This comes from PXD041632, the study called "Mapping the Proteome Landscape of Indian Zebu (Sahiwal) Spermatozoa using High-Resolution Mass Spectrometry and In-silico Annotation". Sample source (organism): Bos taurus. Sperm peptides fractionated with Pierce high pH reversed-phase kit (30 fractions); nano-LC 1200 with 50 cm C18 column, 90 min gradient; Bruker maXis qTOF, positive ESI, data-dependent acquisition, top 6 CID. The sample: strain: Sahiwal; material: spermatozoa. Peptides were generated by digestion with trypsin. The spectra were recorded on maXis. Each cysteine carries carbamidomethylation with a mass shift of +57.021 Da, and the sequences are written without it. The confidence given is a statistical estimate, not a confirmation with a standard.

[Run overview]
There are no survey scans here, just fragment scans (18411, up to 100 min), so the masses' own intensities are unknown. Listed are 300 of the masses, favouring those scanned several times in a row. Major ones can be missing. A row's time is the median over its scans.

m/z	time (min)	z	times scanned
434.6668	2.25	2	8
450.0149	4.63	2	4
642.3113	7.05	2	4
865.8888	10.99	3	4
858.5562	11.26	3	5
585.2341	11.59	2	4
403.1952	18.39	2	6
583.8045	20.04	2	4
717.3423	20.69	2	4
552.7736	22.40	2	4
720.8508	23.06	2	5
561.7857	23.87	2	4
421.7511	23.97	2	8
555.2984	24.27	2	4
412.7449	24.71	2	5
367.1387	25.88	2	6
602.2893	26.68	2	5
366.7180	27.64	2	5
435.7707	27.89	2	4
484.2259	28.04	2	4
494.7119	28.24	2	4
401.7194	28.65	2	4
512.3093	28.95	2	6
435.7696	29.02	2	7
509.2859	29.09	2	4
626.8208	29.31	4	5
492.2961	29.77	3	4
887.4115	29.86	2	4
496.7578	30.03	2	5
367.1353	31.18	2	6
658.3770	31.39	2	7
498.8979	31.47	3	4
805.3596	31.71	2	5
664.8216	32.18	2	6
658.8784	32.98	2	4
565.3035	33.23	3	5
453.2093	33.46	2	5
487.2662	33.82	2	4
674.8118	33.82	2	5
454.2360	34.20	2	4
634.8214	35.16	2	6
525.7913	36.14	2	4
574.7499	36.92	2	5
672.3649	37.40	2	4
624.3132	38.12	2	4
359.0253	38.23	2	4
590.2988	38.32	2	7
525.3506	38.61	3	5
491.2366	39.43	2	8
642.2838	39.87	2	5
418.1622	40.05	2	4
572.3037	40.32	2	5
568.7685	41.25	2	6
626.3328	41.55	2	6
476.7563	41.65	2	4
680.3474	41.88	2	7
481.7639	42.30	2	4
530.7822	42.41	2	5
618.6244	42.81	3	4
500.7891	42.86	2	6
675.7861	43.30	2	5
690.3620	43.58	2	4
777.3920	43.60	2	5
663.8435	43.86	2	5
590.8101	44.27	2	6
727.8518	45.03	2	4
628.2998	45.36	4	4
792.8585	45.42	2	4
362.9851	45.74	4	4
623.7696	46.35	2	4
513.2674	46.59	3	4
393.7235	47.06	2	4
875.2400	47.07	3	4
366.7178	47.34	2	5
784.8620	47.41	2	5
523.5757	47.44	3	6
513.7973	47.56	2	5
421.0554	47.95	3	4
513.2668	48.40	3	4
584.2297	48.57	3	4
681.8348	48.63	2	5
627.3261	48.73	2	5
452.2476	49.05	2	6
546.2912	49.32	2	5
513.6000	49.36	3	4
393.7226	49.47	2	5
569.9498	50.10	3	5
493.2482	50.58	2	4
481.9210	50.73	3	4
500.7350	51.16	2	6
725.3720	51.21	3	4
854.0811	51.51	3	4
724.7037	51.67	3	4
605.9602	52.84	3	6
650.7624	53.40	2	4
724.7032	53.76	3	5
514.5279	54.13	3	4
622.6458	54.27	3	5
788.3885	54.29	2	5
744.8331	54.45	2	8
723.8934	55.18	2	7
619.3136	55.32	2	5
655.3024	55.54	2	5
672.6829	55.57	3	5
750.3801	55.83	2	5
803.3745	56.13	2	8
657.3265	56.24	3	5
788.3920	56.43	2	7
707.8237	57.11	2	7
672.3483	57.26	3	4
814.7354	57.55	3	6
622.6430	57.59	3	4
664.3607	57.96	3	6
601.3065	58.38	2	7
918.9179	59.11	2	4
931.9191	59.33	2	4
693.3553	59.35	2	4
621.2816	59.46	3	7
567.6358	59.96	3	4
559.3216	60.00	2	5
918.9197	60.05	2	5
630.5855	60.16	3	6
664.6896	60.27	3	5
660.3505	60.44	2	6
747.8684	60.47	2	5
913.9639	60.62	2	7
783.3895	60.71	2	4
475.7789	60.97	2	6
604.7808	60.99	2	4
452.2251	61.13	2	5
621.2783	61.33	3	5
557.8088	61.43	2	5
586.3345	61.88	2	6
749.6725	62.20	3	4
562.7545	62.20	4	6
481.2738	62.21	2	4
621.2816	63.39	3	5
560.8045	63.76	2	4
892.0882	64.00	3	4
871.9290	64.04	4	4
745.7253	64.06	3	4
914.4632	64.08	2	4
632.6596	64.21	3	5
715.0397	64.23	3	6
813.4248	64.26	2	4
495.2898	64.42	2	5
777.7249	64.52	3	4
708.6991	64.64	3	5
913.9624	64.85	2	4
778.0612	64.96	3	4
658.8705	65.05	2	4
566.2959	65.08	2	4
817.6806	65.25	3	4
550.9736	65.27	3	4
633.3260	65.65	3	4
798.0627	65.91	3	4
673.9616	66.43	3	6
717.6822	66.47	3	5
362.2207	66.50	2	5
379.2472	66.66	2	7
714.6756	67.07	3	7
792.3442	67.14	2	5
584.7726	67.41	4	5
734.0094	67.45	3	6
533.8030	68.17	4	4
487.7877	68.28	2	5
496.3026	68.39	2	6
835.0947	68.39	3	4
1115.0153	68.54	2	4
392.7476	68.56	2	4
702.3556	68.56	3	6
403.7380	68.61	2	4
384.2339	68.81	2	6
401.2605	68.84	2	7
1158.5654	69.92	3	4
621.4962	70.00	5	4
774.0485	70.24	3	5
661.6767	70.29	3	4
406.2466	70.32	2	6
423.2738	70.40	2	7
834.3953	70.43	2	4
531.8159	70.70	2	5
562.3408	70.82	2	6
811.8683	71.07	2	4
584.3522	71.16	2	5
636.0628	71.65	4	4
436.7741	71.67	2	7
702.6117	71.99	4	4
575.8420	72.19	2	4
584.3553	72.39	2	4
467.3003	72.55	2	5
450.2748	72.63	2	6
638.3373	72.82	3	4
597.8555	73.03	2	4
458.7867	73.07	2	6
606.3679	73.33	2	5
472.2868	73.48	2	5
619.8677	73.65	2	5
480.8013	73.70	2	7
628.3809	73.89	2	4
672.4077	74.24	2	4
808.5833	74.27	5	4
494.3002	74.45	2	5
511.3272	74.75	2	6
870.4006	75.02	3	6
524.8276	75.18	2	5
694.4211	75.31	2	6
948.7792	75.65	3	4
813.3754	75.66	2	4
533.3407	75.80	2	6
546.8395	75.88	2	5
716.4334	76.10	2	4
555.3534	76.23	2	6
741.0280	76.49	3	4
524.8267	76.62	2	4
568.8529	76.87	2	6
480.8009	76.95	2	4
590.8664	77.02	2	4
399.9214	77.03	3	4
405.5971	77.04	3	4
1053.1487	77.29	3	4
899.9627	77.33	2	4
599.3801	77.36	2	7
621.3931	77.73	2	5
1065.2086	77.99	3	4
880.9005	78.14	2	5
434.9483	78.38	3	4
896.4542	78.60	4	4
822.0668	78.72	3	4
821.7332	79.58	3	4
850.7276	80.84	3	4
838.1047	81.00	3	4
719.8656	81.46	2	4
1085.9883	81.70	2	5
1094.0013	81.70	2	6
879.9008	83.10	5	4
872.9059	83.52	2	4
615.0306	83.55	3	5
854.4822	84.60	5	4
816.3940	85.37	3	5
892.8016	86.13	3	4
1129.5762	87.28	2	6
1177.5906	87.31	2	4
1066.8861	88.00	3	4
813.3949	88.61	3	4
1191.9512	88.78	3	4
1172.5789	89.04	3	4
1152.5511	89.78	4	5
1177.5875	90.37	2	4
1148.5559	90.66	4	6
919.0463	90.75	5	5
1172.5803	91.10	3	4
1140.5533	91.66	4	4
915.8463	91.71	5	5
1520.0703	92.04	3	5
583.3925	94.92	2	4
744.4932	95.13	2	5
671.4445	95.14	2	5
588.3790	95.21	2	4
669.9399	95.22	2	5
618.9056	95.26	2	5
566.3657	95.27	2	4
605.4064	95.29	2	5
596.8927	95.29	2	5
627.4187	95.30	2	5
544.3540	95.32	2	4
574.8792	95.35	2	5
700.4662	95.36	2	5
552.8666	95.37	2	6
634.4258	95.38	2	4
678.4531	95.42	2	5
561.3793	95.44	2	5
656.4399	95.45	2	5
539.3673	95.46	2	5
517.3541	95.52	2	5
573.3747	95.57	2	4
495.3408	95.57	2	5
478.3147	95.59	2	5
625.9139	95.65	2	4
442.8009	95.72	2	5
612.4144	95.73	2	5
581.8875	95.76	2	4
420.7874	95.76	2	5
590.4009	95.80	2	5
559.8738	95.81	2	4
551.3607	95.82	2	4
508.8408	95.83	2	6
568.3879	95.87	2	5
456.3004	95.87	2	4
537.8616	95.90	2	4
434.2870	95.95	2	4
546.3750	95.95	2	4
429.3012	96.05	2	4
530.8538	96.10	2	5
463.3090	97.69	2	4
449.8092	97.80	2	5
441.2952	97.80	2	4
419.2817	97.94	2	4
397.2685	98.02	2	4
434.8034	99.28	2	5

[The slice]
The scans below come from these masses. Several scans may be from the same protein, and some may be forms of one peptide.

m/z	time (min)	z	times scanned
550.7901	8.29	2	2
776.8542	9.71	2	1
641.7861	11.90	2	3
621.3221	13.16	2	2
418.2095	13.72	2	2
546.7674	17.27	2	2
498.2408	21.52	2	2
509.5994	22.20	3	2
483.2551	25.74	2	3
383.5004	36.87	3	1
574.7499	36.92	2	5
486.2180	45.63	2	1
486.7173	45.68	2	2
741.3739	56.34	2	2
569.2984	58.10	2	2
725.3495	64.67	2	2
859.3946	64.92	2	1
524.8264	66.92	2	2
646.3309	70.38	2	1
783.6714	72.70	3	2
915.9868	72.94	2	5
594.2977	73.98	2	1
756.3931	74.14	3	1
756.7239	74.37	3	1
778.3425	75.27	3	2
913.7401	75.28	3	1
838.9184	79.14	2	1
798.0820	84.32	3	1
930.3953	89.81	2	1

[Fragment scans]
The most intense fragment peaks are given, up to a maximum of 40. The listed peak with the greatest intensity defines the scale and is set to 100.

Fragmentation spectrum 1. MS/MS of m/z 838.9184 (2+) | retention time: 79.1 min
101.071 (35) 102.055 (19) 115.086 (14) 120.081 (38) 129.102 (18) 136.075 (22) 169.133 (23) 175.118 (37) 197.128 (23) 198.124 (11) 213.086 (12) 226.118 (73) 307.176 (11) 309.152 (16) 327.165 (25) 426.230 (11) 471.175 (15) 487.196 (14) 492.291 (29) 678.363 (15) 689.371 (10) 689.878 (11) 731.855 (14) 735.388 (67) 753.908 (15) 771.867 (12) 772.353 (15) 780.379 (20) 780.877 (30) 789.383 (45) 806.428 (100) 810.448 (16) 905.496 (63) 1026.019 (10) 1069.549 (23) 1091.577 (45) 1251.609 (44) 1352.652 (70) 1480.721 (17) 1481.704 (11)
Matched peaks:
101.071  imm(Q)
120.081  imm(F)
169.133  a2
175.118  y1
197.128  b2
198.124  internal PQ-CO
226.118  internal PQ
307.176  b3-H2O
309.152  internal PQT-H2O
327.165  internal PQT
426.230  b4
487.196  internal PQTC
492.291  y4
678.363  y5
731.855  y12-H2O^2+
735.388  y6
772.353  b6
780.379  y13-H2O^2+
780.877  y13-NH3^2+
789.383  y13^2+
806.428  y7
905.496  y8
1091.577  y9
1251.609  y10
1352.652  y11
1480.721  y12
Sequences that fit:
1. VPQTCWVAGWGFLR (prob. 99%)
Source protein: Acrosin (ACR, G5E5C6)

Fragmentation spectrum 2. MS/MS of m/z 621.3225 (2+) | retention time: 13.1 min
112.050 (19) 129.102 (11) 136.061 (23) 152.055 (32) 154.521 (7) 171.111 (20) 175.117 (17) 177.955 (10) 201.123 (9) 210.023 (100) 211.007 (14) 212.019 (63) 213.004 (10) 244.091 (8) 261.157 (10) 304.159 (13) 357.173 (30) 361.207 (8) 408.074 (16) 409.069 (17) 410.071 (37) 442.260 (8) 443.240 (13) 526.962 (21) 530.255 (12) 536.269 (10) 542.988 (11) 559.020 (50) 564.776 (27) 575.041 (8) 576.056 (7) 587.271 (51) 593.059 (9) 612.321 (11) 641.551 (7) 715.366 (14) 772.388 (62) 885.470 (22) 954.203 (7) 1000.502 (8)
Matched peaks:
171.111  b2
175.117  y1
244.091  internal GAD
304.159  y2
357.173  b4
443.240  y8^2+
530.255  y4
536.269  y10^2+
564.776  y11^2+
587.271  y5
612.321  precursor-H2O^2+
715.366  y6
772.388  y7
885.470  y8
1000.502  y9
Sequences that fit:
1. LGADIGKGPEER (prob. 99%)
Source protein: ADP/ATP translocase 4 (SLC25A31, Q2YDD9)

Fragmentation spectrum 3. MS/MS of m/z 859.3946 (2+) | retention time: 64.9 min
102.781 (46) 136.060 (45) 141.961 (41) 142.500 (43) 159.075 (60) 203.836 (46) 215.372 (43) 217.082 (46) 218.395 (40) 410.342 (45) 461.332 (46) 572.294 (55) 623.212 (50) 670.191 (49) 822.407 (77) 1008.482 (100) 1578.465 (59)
Matched peaks:
159.075  b2
822.407  y8
1008.482  y9
Sequences that fit:
1. SAESSTFWGTTSSELK (prob. 60%)
Source protein: Equatorin (EQTN, E1BPY2), if the peptide is right

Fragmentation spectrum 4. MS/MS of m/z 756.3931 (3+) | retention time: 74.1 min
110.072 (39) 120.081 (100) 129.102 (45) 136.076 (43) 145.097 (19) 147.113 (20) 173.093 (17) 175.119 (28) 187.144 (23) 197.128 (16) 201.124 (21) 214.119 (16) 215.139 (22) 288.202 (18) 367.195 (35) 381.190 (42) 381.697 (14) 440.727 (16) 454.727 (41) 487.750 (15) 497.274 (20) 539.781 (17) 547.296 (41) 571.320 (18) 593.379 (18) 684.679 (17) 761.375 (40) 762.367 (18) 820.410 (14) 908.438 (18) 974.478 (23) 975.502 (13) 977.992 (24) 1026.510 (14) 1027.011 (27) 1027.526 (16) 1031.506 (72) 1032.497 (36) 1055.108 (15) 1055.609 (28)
Matched peaks:
110.072  imm(H)
120.081  imm(F)
175.119  y1
187.144  a2
197.128  b2-H2O
215.139  b2
487.750  y8^2+
547.296  y4
684.679  y18^3+
820.410  y6
974.478  y8
975.502  b9
977.992  y17^2+
1026.510  y18^2+
1027.011  y18^2+ isotope
1031.506  y9
Sequences that fit:
1. ITPPVICGHFIGPGCLPQFR isolated at M+1 (prob. 90%)
Source protein: Acrosin (ACR, G5E5C6)

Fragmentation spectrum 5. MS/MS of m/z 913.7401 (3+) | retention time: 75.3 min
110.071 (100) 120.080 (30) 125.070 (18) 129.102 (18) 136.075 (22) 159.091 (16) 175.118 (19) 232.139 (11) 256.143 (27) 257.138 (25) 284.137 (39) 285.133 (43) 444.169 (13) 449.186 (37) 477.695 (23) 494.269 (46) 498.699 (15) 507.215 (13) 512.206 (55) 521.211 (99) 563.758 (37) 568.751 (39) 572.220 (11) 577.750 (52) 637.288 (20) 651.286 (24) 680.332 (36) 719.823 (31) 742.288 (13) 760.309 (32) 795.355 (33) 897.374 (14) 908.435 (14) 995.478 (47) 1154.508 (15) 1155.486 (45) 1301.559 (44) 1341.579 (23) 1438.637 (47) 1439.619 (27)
Matched peaks:
110.071  imm(H)
120.080  imm(F)
136.075  imm(Y)
159.091  imm(W)
175.118  y1
232.139  y2
256.143  internal PW-CO
257.138  a2
284.137  internal PW
285.133  b2
444.169  internal PWC
449.186  b7^2+
477.695  b8^2+
494.269  y4
512.206  b9-H2O^2+
521.211  b9^2+
568.751  b10-H2O^2+
577.750  b10^2+
651.286  b11^2+
680.332  y6
719.823  y12^2+
742.288  b6-H2O
760.309  b6
795.355  y7
897.374  b7
908.435  y8
995.478  y9
1154.508  b10
1155.486  y10
1301.559  b11
1341.579  y11
1438.637  y12
Sequences that fit:
1. HFDCTVHGSLFPWCSLDADYVGR (prob. 99%)
Source protein: Seminal plasma protein PDC-109 (P02784)

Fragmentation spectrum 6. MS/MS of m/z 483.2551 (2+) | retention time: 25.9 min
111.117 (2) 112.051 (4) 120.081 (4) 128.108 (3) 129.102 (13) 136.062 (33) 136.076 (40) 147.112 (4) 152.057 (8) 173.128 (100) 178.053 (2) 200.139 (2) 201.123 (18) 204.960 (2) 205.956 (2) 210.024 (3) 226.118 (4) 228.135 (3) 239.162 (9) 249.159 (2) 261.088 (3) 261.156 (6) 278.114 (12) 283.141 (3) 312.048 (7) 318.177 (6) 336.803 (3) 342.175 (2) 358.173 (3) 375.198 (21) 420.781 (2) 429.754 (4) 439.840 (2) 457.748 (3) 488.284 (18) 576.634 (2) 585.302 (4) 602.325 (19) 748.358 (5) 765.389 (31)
Matched peaks:
129.102  y1-H2O
136.076  imm(Y)
147.112  y1
173.128  a2
200.139  internal NL-CO
201.123  b2
228.135  internal NL
261.156  y2
278.114  internal YN
318.177  y3
342.175  internal NLGG
358.173  y4-NH3
375.198  y4
488.284  y5
585.302  y6-NH3
602.325  y6
748.358  y7-NH3
765.389  y7
Sequences that fit:
1. SLYNLGGNK (prob. 99%)
Source protein: KRT4 protein (KRT4, A4IFP2)

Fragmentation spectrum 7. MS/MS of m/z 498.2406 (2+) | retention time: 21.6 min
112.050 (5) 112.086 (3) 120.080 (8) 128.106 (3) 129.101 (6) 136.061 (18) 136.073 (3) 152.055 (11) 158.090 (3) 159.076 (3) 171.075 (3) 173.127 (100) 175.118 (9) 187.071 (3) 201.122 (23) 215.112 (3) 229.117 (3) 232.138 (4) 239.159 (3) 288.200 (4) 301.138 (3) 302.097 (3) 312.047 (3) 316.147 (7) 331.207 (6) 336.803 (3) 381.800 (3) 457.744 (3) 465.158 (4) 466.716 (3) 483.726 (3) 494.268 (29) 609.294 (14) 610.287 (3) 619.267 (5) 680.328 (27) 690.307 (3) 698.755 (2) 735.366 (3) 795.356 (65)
Compared with scan 5, this peptide measures about 1743.73 Da lighter. The peaks in common include scan 5's y1, y2, y4, y6 and y7.
Matched peaks:
112.086  imm(R-NH3)
136.073  imm(Y)
158.090  y1-NH3
159.076  internal DA-CO
173.127  a2
175.118  y1
187.071  internal DA
201.122  b2
215.112  y2-NH3
229.117  internal LD
232.138  y2
302.097  internal DAD
316.147  b3
331.207  y3
465.158  internal DADY
494.268  y4
609.294  y5
680.328  y6
795.356  y7
Sequences that fit:
1. SLDADYVGR (prob. 99%)
Source protein: Seminal plasma protein PDC-109 (P02784)

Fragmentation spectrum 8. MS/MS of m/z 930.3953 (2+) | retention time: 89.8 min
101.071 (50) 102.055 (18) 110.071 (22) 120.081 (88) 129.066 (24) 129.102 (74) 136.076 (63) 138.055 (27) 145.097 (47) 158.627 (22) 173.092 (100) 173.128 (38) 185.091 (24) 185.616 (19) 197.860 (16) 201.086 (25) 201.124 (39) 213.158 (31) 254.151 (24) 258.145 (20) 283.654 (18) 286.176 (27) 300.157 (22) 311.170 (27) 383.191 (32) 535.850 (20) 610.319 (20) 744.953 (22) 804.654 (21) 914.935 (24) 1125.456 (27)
Matched peaks: none made
Sequences that fit: unassigned

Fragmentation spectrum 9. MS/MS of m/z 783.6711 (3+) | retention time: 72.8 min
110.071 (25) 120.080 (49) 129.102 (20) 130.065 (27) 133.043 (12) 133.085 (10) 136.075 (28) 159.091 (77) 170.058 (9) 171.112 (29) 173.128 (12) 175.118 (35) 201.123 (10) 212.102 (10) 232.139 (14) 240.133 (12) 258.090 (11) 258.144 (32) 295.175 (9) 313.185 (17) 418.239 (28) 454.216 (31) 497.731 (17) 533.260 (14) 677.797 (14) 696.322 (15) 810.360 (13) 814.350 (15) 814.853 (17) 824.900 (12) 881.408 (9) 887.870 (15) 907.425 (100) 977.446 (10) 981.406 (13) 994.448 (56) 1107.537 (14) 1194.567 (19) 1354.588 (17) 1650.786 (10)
Matched peaks:
133.043  imm(C(cam))
136.075  imm(Y)
159.091  imm(W)
171.112  b2
173.128  internal SL-CO
175.118  y1
201.123  internal SL
212.102  internal PN
240.133  b3-H2O
258.144  b3
418.239  y3
454.216  y7^2+
497.731  y8^2+
533.260  y4
677.797  y11^2+
696.322  y5
810.360  y6
814.350  y13^2+
814.853  y13^2+ isotope
887.870  y14^2+
907.425  y7
977.446  y8-NH3
994.448  y8
1107.537  y9
1194.567  y10
1354.588  y11
Sequences that fit:
1. IGSMWM[Oxidation]SWCSLSPNYDKDR (prob. 95%)
Source protein: Seminal plasma protein PDC-109 (P02784)

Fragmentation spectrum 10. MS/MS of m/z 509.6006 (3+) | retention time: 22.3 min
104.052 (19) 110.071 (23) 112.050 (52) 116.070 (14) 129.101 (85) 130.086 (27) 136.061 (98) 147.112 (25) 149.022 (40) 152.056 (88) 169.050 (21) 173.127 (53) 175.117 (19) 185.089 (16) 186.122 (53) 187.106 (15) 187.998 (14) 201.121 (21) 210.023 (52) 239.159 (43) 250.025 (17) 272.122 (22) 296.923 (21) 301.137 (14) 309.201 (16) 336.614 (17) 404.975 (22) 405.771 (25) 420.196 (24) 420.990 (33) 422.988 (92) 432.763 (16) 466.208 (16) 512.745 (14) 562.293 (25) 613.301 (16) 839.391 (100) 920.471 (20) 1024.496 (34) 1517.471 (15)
Matched peaks:
104.052  imm(M)
129.101  y1-H2O
130.086  y1-NH3
147.112  y1
173.127  a2
201.121  b2
420.196  y7^2+
562.293  y10^2+
839.391  y7
1024.496  y9
Sequences that fit:
1. ISTTVGKPYMETAK isolated at M+1 (prob. 90%)
Source protein: Actin-like protein 7A (ACTL7A, Q32KZ2)

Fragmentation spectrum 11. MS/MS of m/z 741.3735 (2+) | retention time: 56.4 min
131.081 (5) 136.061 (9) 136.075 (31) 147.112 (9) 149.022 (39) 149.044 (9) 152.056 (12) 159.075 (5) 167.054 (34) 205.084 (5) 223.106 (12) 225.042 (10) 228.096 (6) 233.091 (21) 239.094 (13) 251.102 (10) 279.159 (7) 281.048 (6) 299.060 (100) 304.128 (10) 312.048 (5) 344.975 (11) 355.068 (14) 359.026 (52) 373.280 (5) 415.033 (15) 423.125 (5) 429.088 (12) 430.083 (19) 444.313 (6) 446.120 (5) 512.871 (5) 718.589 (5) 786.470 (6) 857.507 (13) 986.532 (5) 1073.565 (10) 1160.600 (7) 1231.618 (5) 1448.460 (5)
Matched peaks:
136.075  imm(Y)
147.112  y1
223.106  a2
233.091  b2-H2O
251.102  b2
304.128  b3-H2O
373.280  y3
444.313  y4
786.470  y7
857.507  y8
1073.565  y10
1160.600  y11
Sequences that fit:
1. YSASSEANDIALIK (prob. 99%)
Source protein: Acrosin (ACR, G5E5C6)

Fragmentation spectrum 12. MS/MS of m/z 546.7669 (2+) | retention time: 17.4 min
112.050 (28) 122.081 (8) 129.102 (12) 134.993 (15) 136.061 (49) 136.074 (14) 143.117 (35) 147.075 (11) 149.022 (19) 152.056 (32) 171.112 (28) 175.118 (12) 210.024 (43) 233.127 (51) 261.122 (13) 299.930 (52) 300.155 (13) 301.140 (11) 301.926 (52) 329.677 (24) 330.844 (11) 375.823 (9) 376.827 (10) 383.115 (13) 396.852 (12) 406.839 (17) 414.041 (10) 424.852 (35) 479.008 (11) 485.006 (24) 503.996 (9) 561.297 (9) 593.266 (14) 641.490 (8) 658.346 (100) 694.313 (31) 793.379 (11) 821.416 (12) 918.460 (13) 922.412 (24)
Matched peaks:
136.074  imm(Y)
147.075  a2
175.118  y1
329.677  y6^2+
561.297  y5
658.346  y6
821.416  y7
918.460  y8
Sequences that fit:
1. SSPYPTDVAR (prob. 90%)
Source protein: 2-oxoglutarate dehydrogenase complex component E1 (OGDH, Q148N0)

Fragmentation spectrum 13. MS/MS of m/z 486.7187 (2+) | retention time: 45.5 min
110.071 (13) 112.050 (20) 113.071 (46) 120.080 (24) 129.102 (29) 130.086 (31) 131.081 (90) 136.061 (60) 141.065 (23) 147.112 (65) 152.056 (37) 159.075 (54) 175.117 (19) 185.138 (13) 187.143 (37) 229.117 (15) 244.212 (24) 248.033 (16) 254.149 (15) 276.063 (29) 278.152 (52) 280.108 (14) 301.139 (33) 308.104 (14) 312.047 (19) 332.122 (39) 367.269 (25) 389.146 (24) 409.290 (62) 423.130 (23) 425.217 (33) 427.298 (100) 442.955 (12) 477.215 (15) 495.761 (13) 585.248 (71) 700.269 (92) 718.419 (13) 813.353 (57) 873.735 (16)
Matched peaks:
120.080  imm(F)
129.102  y1-H2O
130.086  y1-NH3
131.081  a2
141.065  b2-H2O
147.112  y1
159.075  b2
229.117  internal LD
254.149  b3-H2O
276.063  internal DC
278.152  y2
280.108  internal CF-CO
308.104  internal CF
389.146  internal LDC
423.130  internal DCF
425.217  y3
477.215  precursor-H2O^2+
585.248  y4
700.269  y5
813.353  y6
Sequences that fit:
1. GTLDCFMK isolated at M+1 (prob. 99%)
Source protein: ADP/ATP translocase 4 (SLC25A31, Q2YDD9)

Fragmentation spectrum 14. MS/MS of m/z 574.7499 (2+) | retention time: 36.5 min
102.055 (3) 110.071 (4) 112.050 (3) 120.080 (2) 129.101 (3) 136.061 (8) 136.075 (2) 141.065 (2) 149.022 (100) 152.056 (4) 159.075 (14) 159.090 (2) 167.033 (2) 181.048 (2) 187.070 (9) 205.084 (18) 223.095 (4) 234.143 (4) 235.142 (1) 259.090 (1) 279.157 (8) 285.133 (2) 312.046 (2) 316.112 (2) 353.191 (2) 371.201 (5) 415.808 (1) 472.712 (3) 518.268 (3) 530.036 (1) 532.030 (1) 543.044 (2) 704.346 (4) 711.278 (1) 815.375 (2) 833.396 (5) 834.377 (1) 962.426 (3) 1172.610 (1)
Matched peaks:
102.055  imm(E)
110.071  imm(H)
120.080  imm(F)
129.101  y1-H2O
159.075  a2
159.090  imm(W)
187.070  b2
234.143  y2
316.112  b3
353.191  y3-H2O
371.201  y3
472.712  y7-H2O^2+
518.268  y4
704.346  y5
815.375  y6-H2O
833.396  y6
962.426  y7
Sequences that fit:
1. DAEEWFHSK (prob. 99%)
Source protein: IF rod domain-containing protein (KRT13, A0A3Q1LJB2)

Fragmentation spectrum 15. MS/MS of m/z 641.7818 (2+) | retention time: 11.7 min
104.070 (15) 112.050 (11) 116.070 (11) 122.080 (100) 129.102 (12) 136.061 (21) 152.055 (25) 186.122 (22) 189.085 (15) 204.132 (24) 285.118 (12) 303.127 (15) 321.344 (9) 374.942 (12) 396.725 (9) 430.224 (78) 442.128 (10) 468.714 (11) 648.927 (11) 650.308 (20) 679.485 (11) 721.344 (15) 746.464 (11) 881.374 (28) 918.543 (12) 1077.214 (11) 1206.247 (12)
Matched peaks:
129.102  y1-H2O
186.122  y2-H2O
189.085  b2
204.132  y2
285.118  b3-H2O
303.127  b3
430.224  y4
650.308  y6
721.344  y7
881.374  y8
Sequences that fit:
1. STNVCAGYPEGK (prob. 99%)
Source protein: Acrosin (ACR, G5E5C6)

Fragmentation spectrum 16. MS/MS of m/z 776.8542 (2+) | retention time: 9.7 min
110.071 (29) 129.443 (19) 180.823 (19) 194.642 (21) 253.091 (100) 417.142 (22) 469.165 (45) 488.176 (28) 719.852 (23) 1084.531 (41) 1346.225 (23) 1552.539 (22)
Matched peaks:
110.071  imm(H)
253.091  b2
469.165  b4
1084.531  y10
Sequences that fit:
1. DHSEPEPTTSPEVK (prob. 60%)
Source protein: Actin-like protein 7A (ACTL7A, Q32KZ2), if the peptide is right

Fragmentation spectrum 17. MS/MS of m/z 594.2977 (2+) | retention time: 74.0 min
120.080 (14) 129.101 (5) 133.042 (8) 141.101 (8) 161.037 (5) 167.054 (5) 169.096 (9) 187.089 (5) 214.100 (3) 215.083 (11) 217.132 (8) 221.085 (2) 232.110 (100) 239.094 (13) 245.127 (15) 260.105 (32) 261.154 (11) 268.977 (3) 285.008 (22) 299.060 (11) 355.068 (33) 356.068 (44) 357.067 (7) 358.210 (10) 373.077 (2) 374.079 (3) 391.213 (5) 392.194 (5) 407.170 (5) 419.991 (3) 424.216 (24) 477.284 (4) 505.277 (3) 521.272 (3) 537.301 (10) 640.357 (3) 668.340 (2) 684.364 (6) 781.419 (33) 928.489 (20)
Matched peaks:
120.080  imm(F)
129.101  y1-H2O
133.042  a1
217.132  internal FP-CO
232.110  a2
245.127  internal FP
260.105  b2
261.154  y3
358.210  internal PFI
391.213  y7^2+
392.194  internal FPF
407.170  b3
424.216  y4
505.277  internal FPFI
521.272  internal PFIY
537.301  y5
684.364  y6
781.419  y7
928.489  y8
Sequences that fit:
1. CVFPFIYGGK (prob. 99%)
Source protein: Seminal plasma protein PDC-109 (P02784)

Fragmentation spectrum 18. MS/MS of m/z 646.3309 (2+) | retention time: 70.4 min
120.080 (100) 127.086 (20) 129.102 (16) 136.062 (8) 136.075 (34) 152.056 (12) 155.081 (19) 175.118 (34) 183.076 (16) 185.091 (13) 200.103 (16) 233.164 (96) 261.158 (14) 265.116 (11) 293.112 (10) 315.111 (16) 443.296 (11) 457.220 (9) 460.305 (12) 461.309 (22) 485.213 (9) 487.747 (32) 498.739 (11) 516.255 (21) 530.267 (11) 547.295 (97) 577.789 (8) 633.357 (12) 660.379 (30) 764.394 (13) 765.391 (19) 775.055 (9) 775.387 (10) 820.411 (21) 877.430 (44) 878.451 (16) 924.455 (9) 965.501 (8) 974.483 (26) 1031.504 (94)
Matched peaks:
120.080  imm(F)
127.086  internal GP-CO
155.081  internal GP
175.118  y1
233.164  a2
261.158  b2
315.111  internal PGC
487.747  y8^2+
516.255  y9^2+
530.267  y4-NH3
547.295  y4
660.379  y5
820.411  y6
877.430  y7
974.483  y8
1031.504  y9
Sequences that fit:
1. FIGPGCLPQFR (prob. 99%)
Source protein: Acrosin (ACR, G5E5C6)

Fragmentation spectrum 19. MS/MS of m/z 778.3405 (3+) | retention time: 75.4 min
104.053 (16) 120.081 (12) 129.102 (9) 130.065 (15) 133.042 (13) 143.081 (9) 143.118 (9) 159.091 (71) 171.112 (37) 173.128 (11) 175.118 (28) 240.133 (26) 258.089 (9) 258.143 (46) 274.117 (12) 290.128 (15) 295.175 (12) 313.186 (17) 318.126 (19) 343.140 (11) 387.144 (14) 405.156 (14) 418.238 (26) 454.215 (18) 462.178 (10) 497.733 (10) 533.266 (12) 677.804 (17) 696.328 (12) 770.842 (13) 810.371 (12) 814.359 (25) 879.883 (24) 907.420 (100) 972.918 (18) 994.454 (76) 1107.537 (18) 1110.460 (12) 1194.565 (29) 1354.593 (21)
Relative to scan 9, this peptide measures about 15.99 Da lighter. Shared peaks include that scan's y7^2+, y8, y8^2+, y9, y10, y11, y11^2+ and y13^2+. Shifted by that mass, divided by the ion's charge: scan 9's y14^2+ to 879.883.
Matched peaks:
104.053  imm(M)
133.042  imm(C(cam))
143.118  a2
159.091  imm(W)
171.112  b2
175.118  y1
240.133  b3-H2O
258.143  b3
274.117  internal SW
318.126  internal MW
387.144  internal SMW-H2O
405.156  internal SMW
418.238  y3
454.215  y7^2+
462.178  internal GSMW
497.733  y8^2+
533.266  y4
677.804  y11^2+
696.328  y5
770.842  y12^2+
810.371  y6
814.359  y13^2+
879.883  y14^2+
907.420  y7
972.918  y15^2+
994.454  y8
1107.537  y9
1110.460  y18^2+
1194.565  y10
1354.593  y11
Sequences that fit:
1. IGSMWMSWCSLSPNYDKDR (prob. 99%)
Source protein: Seminal plasma protein PDC-109 (P02784)

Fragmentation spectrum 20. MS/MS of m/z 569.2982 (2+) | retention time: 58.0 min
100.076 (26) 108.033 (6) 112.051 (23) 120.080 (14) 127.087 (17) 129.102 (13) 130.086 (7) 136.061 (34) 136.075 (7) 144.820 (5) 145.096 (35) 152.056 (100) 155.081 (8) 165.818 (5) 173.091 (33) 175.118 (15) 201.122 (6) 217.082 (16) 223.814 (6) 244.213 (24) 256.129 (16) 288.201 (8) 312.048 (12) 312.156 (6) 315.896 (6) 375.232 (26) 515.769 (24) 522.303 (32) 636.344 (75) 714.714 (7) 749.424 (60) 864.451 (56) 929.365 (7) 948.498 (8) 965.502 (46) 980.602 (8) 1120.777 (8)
Matched peaks:
120.080  imm(F)
145.096  a2
155.081  b2-H2O
173.091  b2
175.118  y1
201.122  internal SL
217.082  internal TD
256.129  b3-H2O
288.201  y2
375.232  y3
522.303  y4
636.344  y5
749.424  y6
864.451  y7
965.502  y8
Sequences that fit:
1. ATTDLNFSLR (prob. 99%)
Source protein: Equatorin (EQTN, E1BPY2)

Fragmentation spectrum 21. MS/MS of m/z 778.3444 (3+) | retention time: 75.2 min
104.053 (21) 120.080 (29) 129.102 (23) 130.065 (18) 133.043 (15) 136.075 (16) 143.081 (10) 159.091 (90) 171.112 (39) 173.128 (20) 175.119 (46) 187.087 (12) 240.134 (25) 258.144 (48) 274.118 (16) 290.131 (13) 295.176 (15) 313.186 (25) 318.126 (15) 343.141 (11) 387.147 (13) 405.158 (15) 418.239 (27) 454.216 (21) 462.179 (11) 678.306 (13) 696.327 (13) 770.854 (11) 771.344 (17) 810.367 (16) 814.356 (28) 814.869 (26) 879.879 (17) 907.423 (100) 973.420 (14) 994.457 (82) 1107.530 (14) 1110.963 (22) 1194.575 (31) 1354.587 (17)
The same precursor as scan 19 and at about the same time. Recurring here: scan 19's y7^2+, y8, y9, y10, y11, y12^2+, y13^2+ and y14^2+.
Matched peaks:
104.053  imm(M)
133.043  imm(C(cam))
136.075  imm(Y)
159.091  imm(W)
171.112  b2
175.119  y1
240.134  b3-H2O
258.144  b3
274.118  internal SW
290.131  internal MW-CO
318.126  internal MW
387.147  internal SMW-H2O
405.158  internal SMW
418.239  y3
454.216  y7^2+
462.179  internal GSMW
696.327  y5
770.854  y12^2+
810.367  y6
814.356  y13^2+
879.879  y14^2+
907.423  y7
994.457  y8
1107.530  y9
1194.575  y10
1354.587  y11
Sequences that fit:
1. IGSMWMSWCSLSPNYDKDR (prob. 99%)
Source protein: Seminal plasma protein PDC-109 (P02784)

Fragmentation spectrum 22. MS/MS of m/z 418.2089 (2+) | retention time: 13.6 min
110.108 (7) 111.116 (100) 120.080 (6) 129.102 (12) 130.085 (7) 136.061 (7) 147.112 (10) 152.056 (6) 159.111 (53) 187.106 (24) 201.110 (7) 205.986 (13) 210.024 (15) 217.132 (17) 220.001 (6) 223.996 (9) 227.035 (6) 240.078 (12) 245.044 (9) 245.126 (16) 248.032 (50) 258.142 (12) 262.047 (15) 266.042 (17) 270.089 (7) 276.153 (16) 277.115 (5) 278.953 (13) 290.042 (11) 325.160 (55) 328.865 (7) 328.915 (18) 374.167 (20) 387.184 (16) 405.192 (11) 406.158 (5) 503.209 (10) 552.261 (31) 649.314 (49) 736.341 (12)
Matched peaks:
120.080  imm(F)
129.102  y1-H2O
130.085  y1-NH3
147.112  y1
159.111  a2
187.106  b2
217.132  internal PF-CO
245.126  internal PF
258.142  y2-H2O
276.153  y2
277.115  internal FE
325.160  y5^2+
374.167  internal PFE
387.184  y3-H2O
405.192  y3
406.158  internal FEE
503.209  internal PFEE
552.261  y4
649.314  y5
736.341  y6
Sequences that fit:
1. VSPFEEK (prob. 99%)
Source protein: Malate dehydrogenase, mitochondrial (MDH2, Q32LG3)

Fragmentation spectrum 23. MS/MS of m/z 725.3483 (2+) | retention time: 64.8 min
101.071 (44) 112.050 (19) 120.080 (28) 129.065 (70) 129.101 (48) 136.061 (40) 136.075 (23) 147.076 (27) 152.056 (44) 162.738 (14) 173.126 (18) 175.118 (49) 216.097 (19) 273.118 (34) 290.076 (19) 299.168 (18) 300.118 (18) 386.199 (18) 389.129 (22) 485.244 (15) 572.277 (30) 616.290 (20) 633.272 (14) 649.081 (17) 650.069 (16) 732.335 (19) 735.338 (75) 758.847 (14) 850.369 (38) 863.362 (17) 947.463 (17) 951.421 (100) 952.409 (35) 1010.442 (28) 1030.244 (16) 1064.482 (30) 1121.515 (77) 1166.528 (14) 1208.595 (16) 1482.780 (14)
Matched peaks:
101.071  imm(Q)
120.080  imm(F)
136.075  imm(Y)
173.126  a2
175.118  y1
216.097  internal SQ
273.118  internal SQG
299.168  internal QGL
386.199  b4
485.244  y3
572.277  y4
616.290  y10-H2O^2+
735.338  y5
850.369  y6
951.421  y7
1064.482  y8
1121.515  y9
Sequences that fit:
1. ISQGLTDYSFYR (prob. 99%)
Source protein: Izumo sperm-oocyte fusion 1 (IZUMO1, E1BDA8)

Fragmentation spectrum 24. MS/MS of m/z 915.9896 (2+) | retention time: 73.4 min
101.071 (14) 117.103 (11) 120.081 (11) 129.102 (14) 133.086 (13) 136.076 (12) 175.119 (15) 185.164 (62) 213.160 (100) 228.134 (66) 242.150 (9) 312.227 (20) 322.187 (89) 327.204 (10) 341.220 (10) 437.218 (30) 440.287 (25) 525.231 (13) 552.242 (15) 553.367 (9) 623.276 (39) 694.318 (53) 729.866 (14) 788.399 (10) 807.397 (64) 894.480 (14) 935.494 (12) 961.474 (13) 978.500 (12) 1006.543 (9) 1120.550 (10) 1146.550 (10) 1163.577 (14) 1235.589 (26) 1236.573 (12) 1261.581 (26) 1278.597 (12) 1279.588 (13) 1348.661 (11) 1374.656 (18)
Matched peaks:
120.081  imm(F)
175.119  y1
185.164  a2
213.160  b2
322.187  y2
437.218  y3
552.242  y4
623.276  y5
694.318  y6
807.397  y7
Sequences that fit:
1. VILEIDNARLAADDFR (prob. 98%)
Source protein: a variant or close relative of IF rod domain-containing protein (KRT13, A0A3Q1LJB2)

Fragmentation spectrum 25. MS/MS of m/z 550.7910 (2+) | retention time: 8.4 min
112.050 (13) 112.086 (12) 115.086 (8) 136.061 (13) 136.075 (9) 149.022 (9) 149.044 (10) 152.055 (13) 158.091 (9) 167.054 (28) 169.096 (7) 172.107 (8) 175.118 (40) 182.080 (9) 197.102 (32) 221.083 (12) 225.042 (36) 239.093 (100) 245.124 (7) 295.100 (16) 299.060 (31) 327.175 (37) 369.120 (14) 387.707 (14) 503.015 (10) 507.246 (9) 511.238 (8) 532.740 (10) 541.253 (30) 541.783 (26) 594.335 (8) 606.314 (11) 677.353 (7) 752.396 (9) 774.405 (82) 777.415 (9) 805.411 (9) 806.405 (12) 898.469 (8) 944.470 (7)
Matched peaks:
112.086  imm(R-NH3)
158.091  y1-NH3
175.118  y1
245.124  y2-NH3
327.175  b3
387.707  y8^2+
507.246  y5
541.783  precursor-H2O^2+
594.335  b6
606.314  y6
677.353  y7
752.396  b8
774.405  y8
Sequences that fit:
1. [Acetyl]-AGRPAVSASSR (prob. 99%)
Source protein: Cytochrome b-c1 complex subunit 7 (UQCRB, P00129)

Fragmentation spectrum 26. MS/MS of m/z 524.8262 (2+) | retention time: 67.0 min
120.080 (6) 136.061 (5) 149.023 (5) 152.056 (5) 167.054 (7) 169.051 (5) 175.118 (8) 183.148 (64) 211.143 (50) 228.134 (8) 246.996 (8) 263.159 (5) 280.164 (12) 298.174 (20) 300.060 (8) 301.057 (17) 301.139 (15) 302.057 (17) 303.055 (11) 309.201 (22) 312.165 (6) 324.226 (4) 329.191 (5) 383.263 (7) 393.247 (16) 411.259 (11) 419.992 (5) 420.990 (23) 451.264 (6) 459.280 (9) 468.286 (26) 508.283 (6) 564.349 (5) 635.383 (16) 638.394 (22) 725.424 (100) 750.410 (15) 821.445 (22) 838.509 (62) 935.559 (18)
Matched peaks:
175.118  y1
280.164  b3-H2O
298.174  b3
383.263  a4
393.247  b4-H2O
411.259  b4
459.280  y8-H2O^2+
468.286  b5
638.394  y5
935.559  y8
Sequences that fit:
1. LSPLGHRLR (prob. 45%)
2. PSLLVPIGPR (prob. 20%)
Source protein: Cytochrome P450 family 4 subfamily X member 1 (LOC100847677, E1BB80), if the peptide is right
Apparently also in the isolation window: GGIADALLYR (2+), giving b3 228.134, y3 451.264, y4 564.349, y6 750.410

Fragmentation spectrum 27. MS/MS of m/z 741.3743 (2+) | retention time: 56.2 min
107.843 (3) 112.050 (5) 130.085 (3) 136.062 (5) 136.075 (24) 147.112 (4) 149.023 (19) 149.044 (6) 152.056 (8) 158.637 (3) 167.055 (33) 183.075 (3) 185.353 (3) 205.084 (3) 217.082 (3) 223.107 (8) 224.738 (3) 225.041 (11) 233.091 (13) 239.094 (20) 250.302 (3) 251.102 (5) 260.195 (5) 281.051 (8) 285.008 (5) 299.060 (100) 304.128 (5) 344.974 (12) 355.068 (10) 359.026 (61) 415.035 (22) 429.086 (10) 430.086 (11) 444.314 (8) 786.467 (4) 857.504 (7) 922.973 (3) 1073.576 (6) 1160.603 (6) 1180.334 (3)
Same precursor as scan 11 and at about the same time. The peaks in common include that scan's b2, y1, y4, y7, y8, y10 and y11.
Matched peaks:
130.085  y1-NH3
136.075  imm(Y)
147.112  y1
223.107  a2
233.091  b2-H2O
251.102  b2
260.195  y2
304.128  b3-H2O
444.314  y4
786.467  y7
857.504  y8
1073.576  y10
1160.603  y11
Sequences that fit:
1. YSASSEANDIALIK (prob. 99%)
Source protein: Acrosin (ACR, G5E5C6)

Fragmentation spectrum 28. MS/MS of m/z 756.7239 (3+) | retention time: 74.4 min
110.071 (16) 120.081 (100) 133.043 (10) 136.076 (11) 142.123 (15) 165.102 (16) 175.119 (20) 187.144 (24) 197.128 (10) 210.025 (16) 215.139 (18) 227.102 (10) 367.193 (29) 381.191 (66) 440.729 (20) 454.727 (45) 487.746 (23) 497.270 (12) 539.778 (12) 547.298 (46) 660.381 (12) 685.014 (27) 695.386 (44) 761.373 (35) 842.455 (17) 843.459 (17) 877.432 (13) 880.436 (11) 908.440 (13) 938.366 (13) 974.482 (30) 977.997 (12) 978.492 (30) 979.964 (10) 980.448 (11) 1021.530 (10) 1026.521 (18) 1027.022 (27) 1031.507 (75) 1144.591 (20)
Matched peaks:
110.071  imm(H)
120.081  imm(F)
133.043  imm(C(cam))
175.119  y1
187.144  a2
197.128  b2-H2O
215.139  b2
487.746  y8^2+
547.298  y4
660.381  y5
877.432  y7
974.482  y8
977.997  y17^2+
978.492  y17^2+ isotope
1026.521  y18^2+
1027.022  y18^2+ isotope
1031.507  y9
1144.591  y10
Sequences that fit:
1. ITPPVICGHFIGPGCLPQFR isolated at M+2 (prob. 90%)
Source protein: Acrosin (ACR, G5E5C6)

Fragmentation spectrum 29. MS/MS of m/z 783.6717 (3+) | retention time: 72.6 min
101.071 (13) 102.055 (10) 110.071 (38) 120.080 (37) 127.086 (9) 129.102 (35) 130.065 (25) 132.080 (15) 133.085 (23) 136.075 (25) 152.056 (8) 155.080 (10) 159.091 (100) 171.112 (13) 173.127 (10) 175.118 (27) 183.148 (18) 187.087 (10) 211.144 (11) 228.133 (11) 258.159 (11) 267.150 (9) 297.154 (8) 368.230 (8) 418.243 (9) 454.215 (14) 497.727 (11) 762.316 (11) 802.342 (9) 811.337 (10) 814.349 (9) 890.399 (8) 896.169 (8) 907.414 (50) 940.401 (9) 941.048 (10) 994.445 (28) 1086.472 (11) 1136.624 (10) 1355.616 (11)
Matched peaks:
136.075  imm(Y)
159.091  imm(W)
171.112  b2
175.118  y1
418.243  y3
454.215  y7^2+
497.727  y8^2+
762.316  y12-NH3^2+
814.349  y13^2+
890.399  y7-NH3
907.414  y7
994.445  y8
Sequences that fit:
1. IGSMWM[Oxidation]SWCSLSPNYDKDR (prob. 45%)
2. IGSM[Oxidation]WMSWCSLSPNYDKDR (prob. 45%)
Source protein: Seminal plasma protein PDC-109 (P02784)

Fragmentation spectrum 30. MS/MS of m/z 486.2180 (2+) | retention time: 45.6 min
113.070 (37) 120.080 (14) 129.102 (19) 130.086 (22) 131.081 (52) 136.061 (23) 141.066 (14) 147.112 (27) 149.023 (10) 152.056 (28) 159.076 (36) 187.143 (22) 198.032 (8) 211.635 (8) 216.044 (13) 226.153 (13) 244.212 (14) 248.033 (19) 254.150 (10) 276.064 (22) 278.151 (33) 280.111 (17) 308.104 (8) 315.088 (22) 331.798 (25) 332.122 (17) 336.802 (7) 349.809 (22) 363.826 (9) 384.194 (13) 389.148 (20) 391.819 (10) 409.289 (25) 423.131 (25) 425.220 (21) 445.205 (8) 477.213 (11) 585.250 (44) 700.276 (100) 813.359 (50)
Matched peaks:
120.080  imm(F)
129.102  y1-H2O
130.086  y1-NH3
131.081  a2
141.066  b2-H2O
147.112  y1
159.076  b2
254.150  b3-H2O
276.064  internal DC
278.151  y2
280.111  internal CF-CO
308.104  internal CF
389.148  internal LDC
423.131  internal DCF
425.220  y3
477.213  precursor-H2O^2+
585.250  y4
700.276  y5
813.359  y6
Sequences that fit:
1. GTLDCFMK (prob. 99%)
Source protein: ADP/ATP translocase 4 (SLC25A31, Q2YDD9)

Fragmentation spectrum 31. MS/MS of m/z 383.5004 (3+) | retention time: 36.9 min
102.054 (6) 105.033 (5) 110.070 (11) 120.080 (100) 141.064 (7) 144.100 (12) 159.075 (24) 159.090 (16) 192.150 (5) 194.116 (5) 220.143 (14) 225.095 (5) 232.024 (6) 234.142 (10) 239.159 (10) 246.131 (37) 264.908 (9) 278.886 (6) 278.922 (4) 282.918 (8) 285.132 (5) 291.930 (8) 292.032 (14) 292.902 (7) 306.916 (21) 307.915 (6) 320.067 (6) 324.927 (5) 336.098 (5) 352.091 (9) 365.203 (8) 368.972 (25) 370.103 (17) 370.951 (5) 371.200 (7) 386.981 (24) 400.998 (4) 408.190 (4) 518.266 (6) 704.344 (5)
Same neutral mass as scan 14, at another charge and at about the same time. Shared peaks include scan 14's y2, y3, y4 and y5.
Matched peaks:
102.054  imm(E)
110.070  imm(H)
120.080  imm(F)
159.075  a2
159.090  imm(W)
234.142  y2
371.200  y3
408.190  y6-H2O^2+
518.266  y4
704.344  y5
Sequences that fit:
1. DAEEWFHSK (prob. 95%)
Source protein: IF rod domain-containing protein (KRT13, A0A3Q1LJB2)

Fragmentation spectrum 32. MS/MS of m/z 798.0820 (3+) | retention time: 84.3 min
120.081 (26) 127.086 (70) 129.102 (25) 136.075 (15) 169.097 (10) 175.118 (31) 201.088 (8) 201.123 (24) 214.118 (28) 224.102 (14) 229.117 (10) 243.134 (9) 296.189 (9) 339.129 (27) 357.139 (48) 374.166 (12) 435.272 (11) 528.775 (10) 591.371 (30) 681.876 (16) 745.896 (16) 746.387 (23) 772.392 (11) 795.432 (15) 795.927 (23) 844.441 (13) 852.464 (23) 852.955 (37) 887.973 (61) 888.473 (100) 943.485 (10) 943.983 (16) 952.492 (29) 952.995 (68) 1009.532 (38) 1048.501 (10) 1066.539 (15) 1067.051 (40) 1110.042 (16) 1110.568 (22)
Matched peaks: none made
Sequences that fit: no reliable match

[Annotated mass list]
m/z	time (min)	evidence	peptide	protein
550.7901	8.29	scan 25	[Acetyl]-AGRPAVSASSR	UQCRB
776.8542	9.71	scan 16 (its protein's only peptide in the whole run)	DHSEPEPTTSPEVK (uncertain)	ACTL7A, if the peptide is right (rests on one peptide)
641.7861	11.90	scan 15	STNVCAGYPEGK	ACR
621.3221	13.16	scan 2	LGADIGKGPEER	SLC25A31
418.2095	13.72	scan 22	VSPFEEK	MDH2
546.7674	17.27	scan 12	SSPYPTDVAR	OGDH
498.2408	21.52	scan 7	SLDADYVGR	Seminal plasma protein PDC-109 (P02784)
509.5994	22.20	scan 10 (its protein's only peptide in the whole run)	ISTTVGKPYMETAK isolated at M+1	ACTL7A (rests on one peptide)
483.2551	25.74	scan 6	SLYNLGGNK	KRT4
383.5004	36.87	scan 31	DAEEWFHSK	KRT13
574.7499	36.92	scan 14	DAEEWFHSK	KRT13
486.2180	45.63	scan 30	GTLDCFMK	SLC25A31
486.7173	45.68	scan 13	GTLDCFMK isolated at M+1	SLC25A31
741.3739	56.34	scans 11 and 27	YSASSEANDIALIK	ACR
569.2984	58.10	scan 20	ATTDLNFSLR	EQTN
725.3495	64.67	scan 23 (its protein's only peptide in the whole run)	ISQGLTDYSFYR	IZUMO1 (rests on one peptide)
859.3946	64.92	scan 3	SAESSTFWGTTSSELK (uncertain)	EQTN, if the peptide is right
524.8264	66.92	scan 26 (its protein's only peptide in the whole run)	LSPLGHRLR (only a guess)	Cytochrome P450 family 4 subfamily X member 1 (E1BB80), if the peptide is right (rests on one peptide)
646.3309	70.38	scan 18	FIGPGCLPQFR	ACR
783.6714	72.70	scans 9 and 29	IGSMWM[Oxidation]SWCSLSPNYDKDR	Seminal plasma protein PDC-109 (P02784)
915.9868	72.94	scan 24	VILEIDNARLAADDFR	a variant or close relative of KRT13
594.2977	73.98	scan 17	CVFPFIYGGK	Seminal plasma protein PDC-109 (P02784)
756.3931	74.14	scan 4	ITPPVICGHFIGPGCLPQFR isolated at M+1	ACR
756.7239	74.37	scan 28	ITPPVICGHFIGPGCLPQFR isolated at M+2	ACR
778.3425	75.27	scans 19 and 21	IGSMWMSWCSLSPNYDKDR	Seminal plasma protein PDC-109 (P02784)
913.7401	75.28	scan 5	HFDCTVHGSLFPWCSLDADYVGR	Seminal plasma protein PDC-109 (P02784)
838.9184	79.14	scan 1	VPQTCWVAGWGFLR	ACR
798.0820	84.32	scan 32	no label	-
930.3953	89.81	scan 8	no label	-

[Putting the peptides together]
- Scans 1, 4, 11, 15, 18, 27 and 28: 5 peptides of Acrosin (ACR, G5E5C6). These scans cover residues 132-165, 171-184 and 219-230 of its 414 residues.
- Scans 2, 13 and 30: 2 peptides of ADP/ATP translocase 4 (SLC25A31, Q2YDD9). These scans cover residues 157-168 and 267-274 of its 323 residues.
- Scans 5, 7, 9, 17, 19, 21 and 29: 4 peptides of Seminal plasma protein PDC-109 (P02784). These scans cover residues 60-82, 94-103 and 111-129 of its 134 residues.
- Scans 14, 24 and 31: 2 peptides of IF rod domain-containing protein (KRT13, A0A3Q1LJB2) or of its close relatives.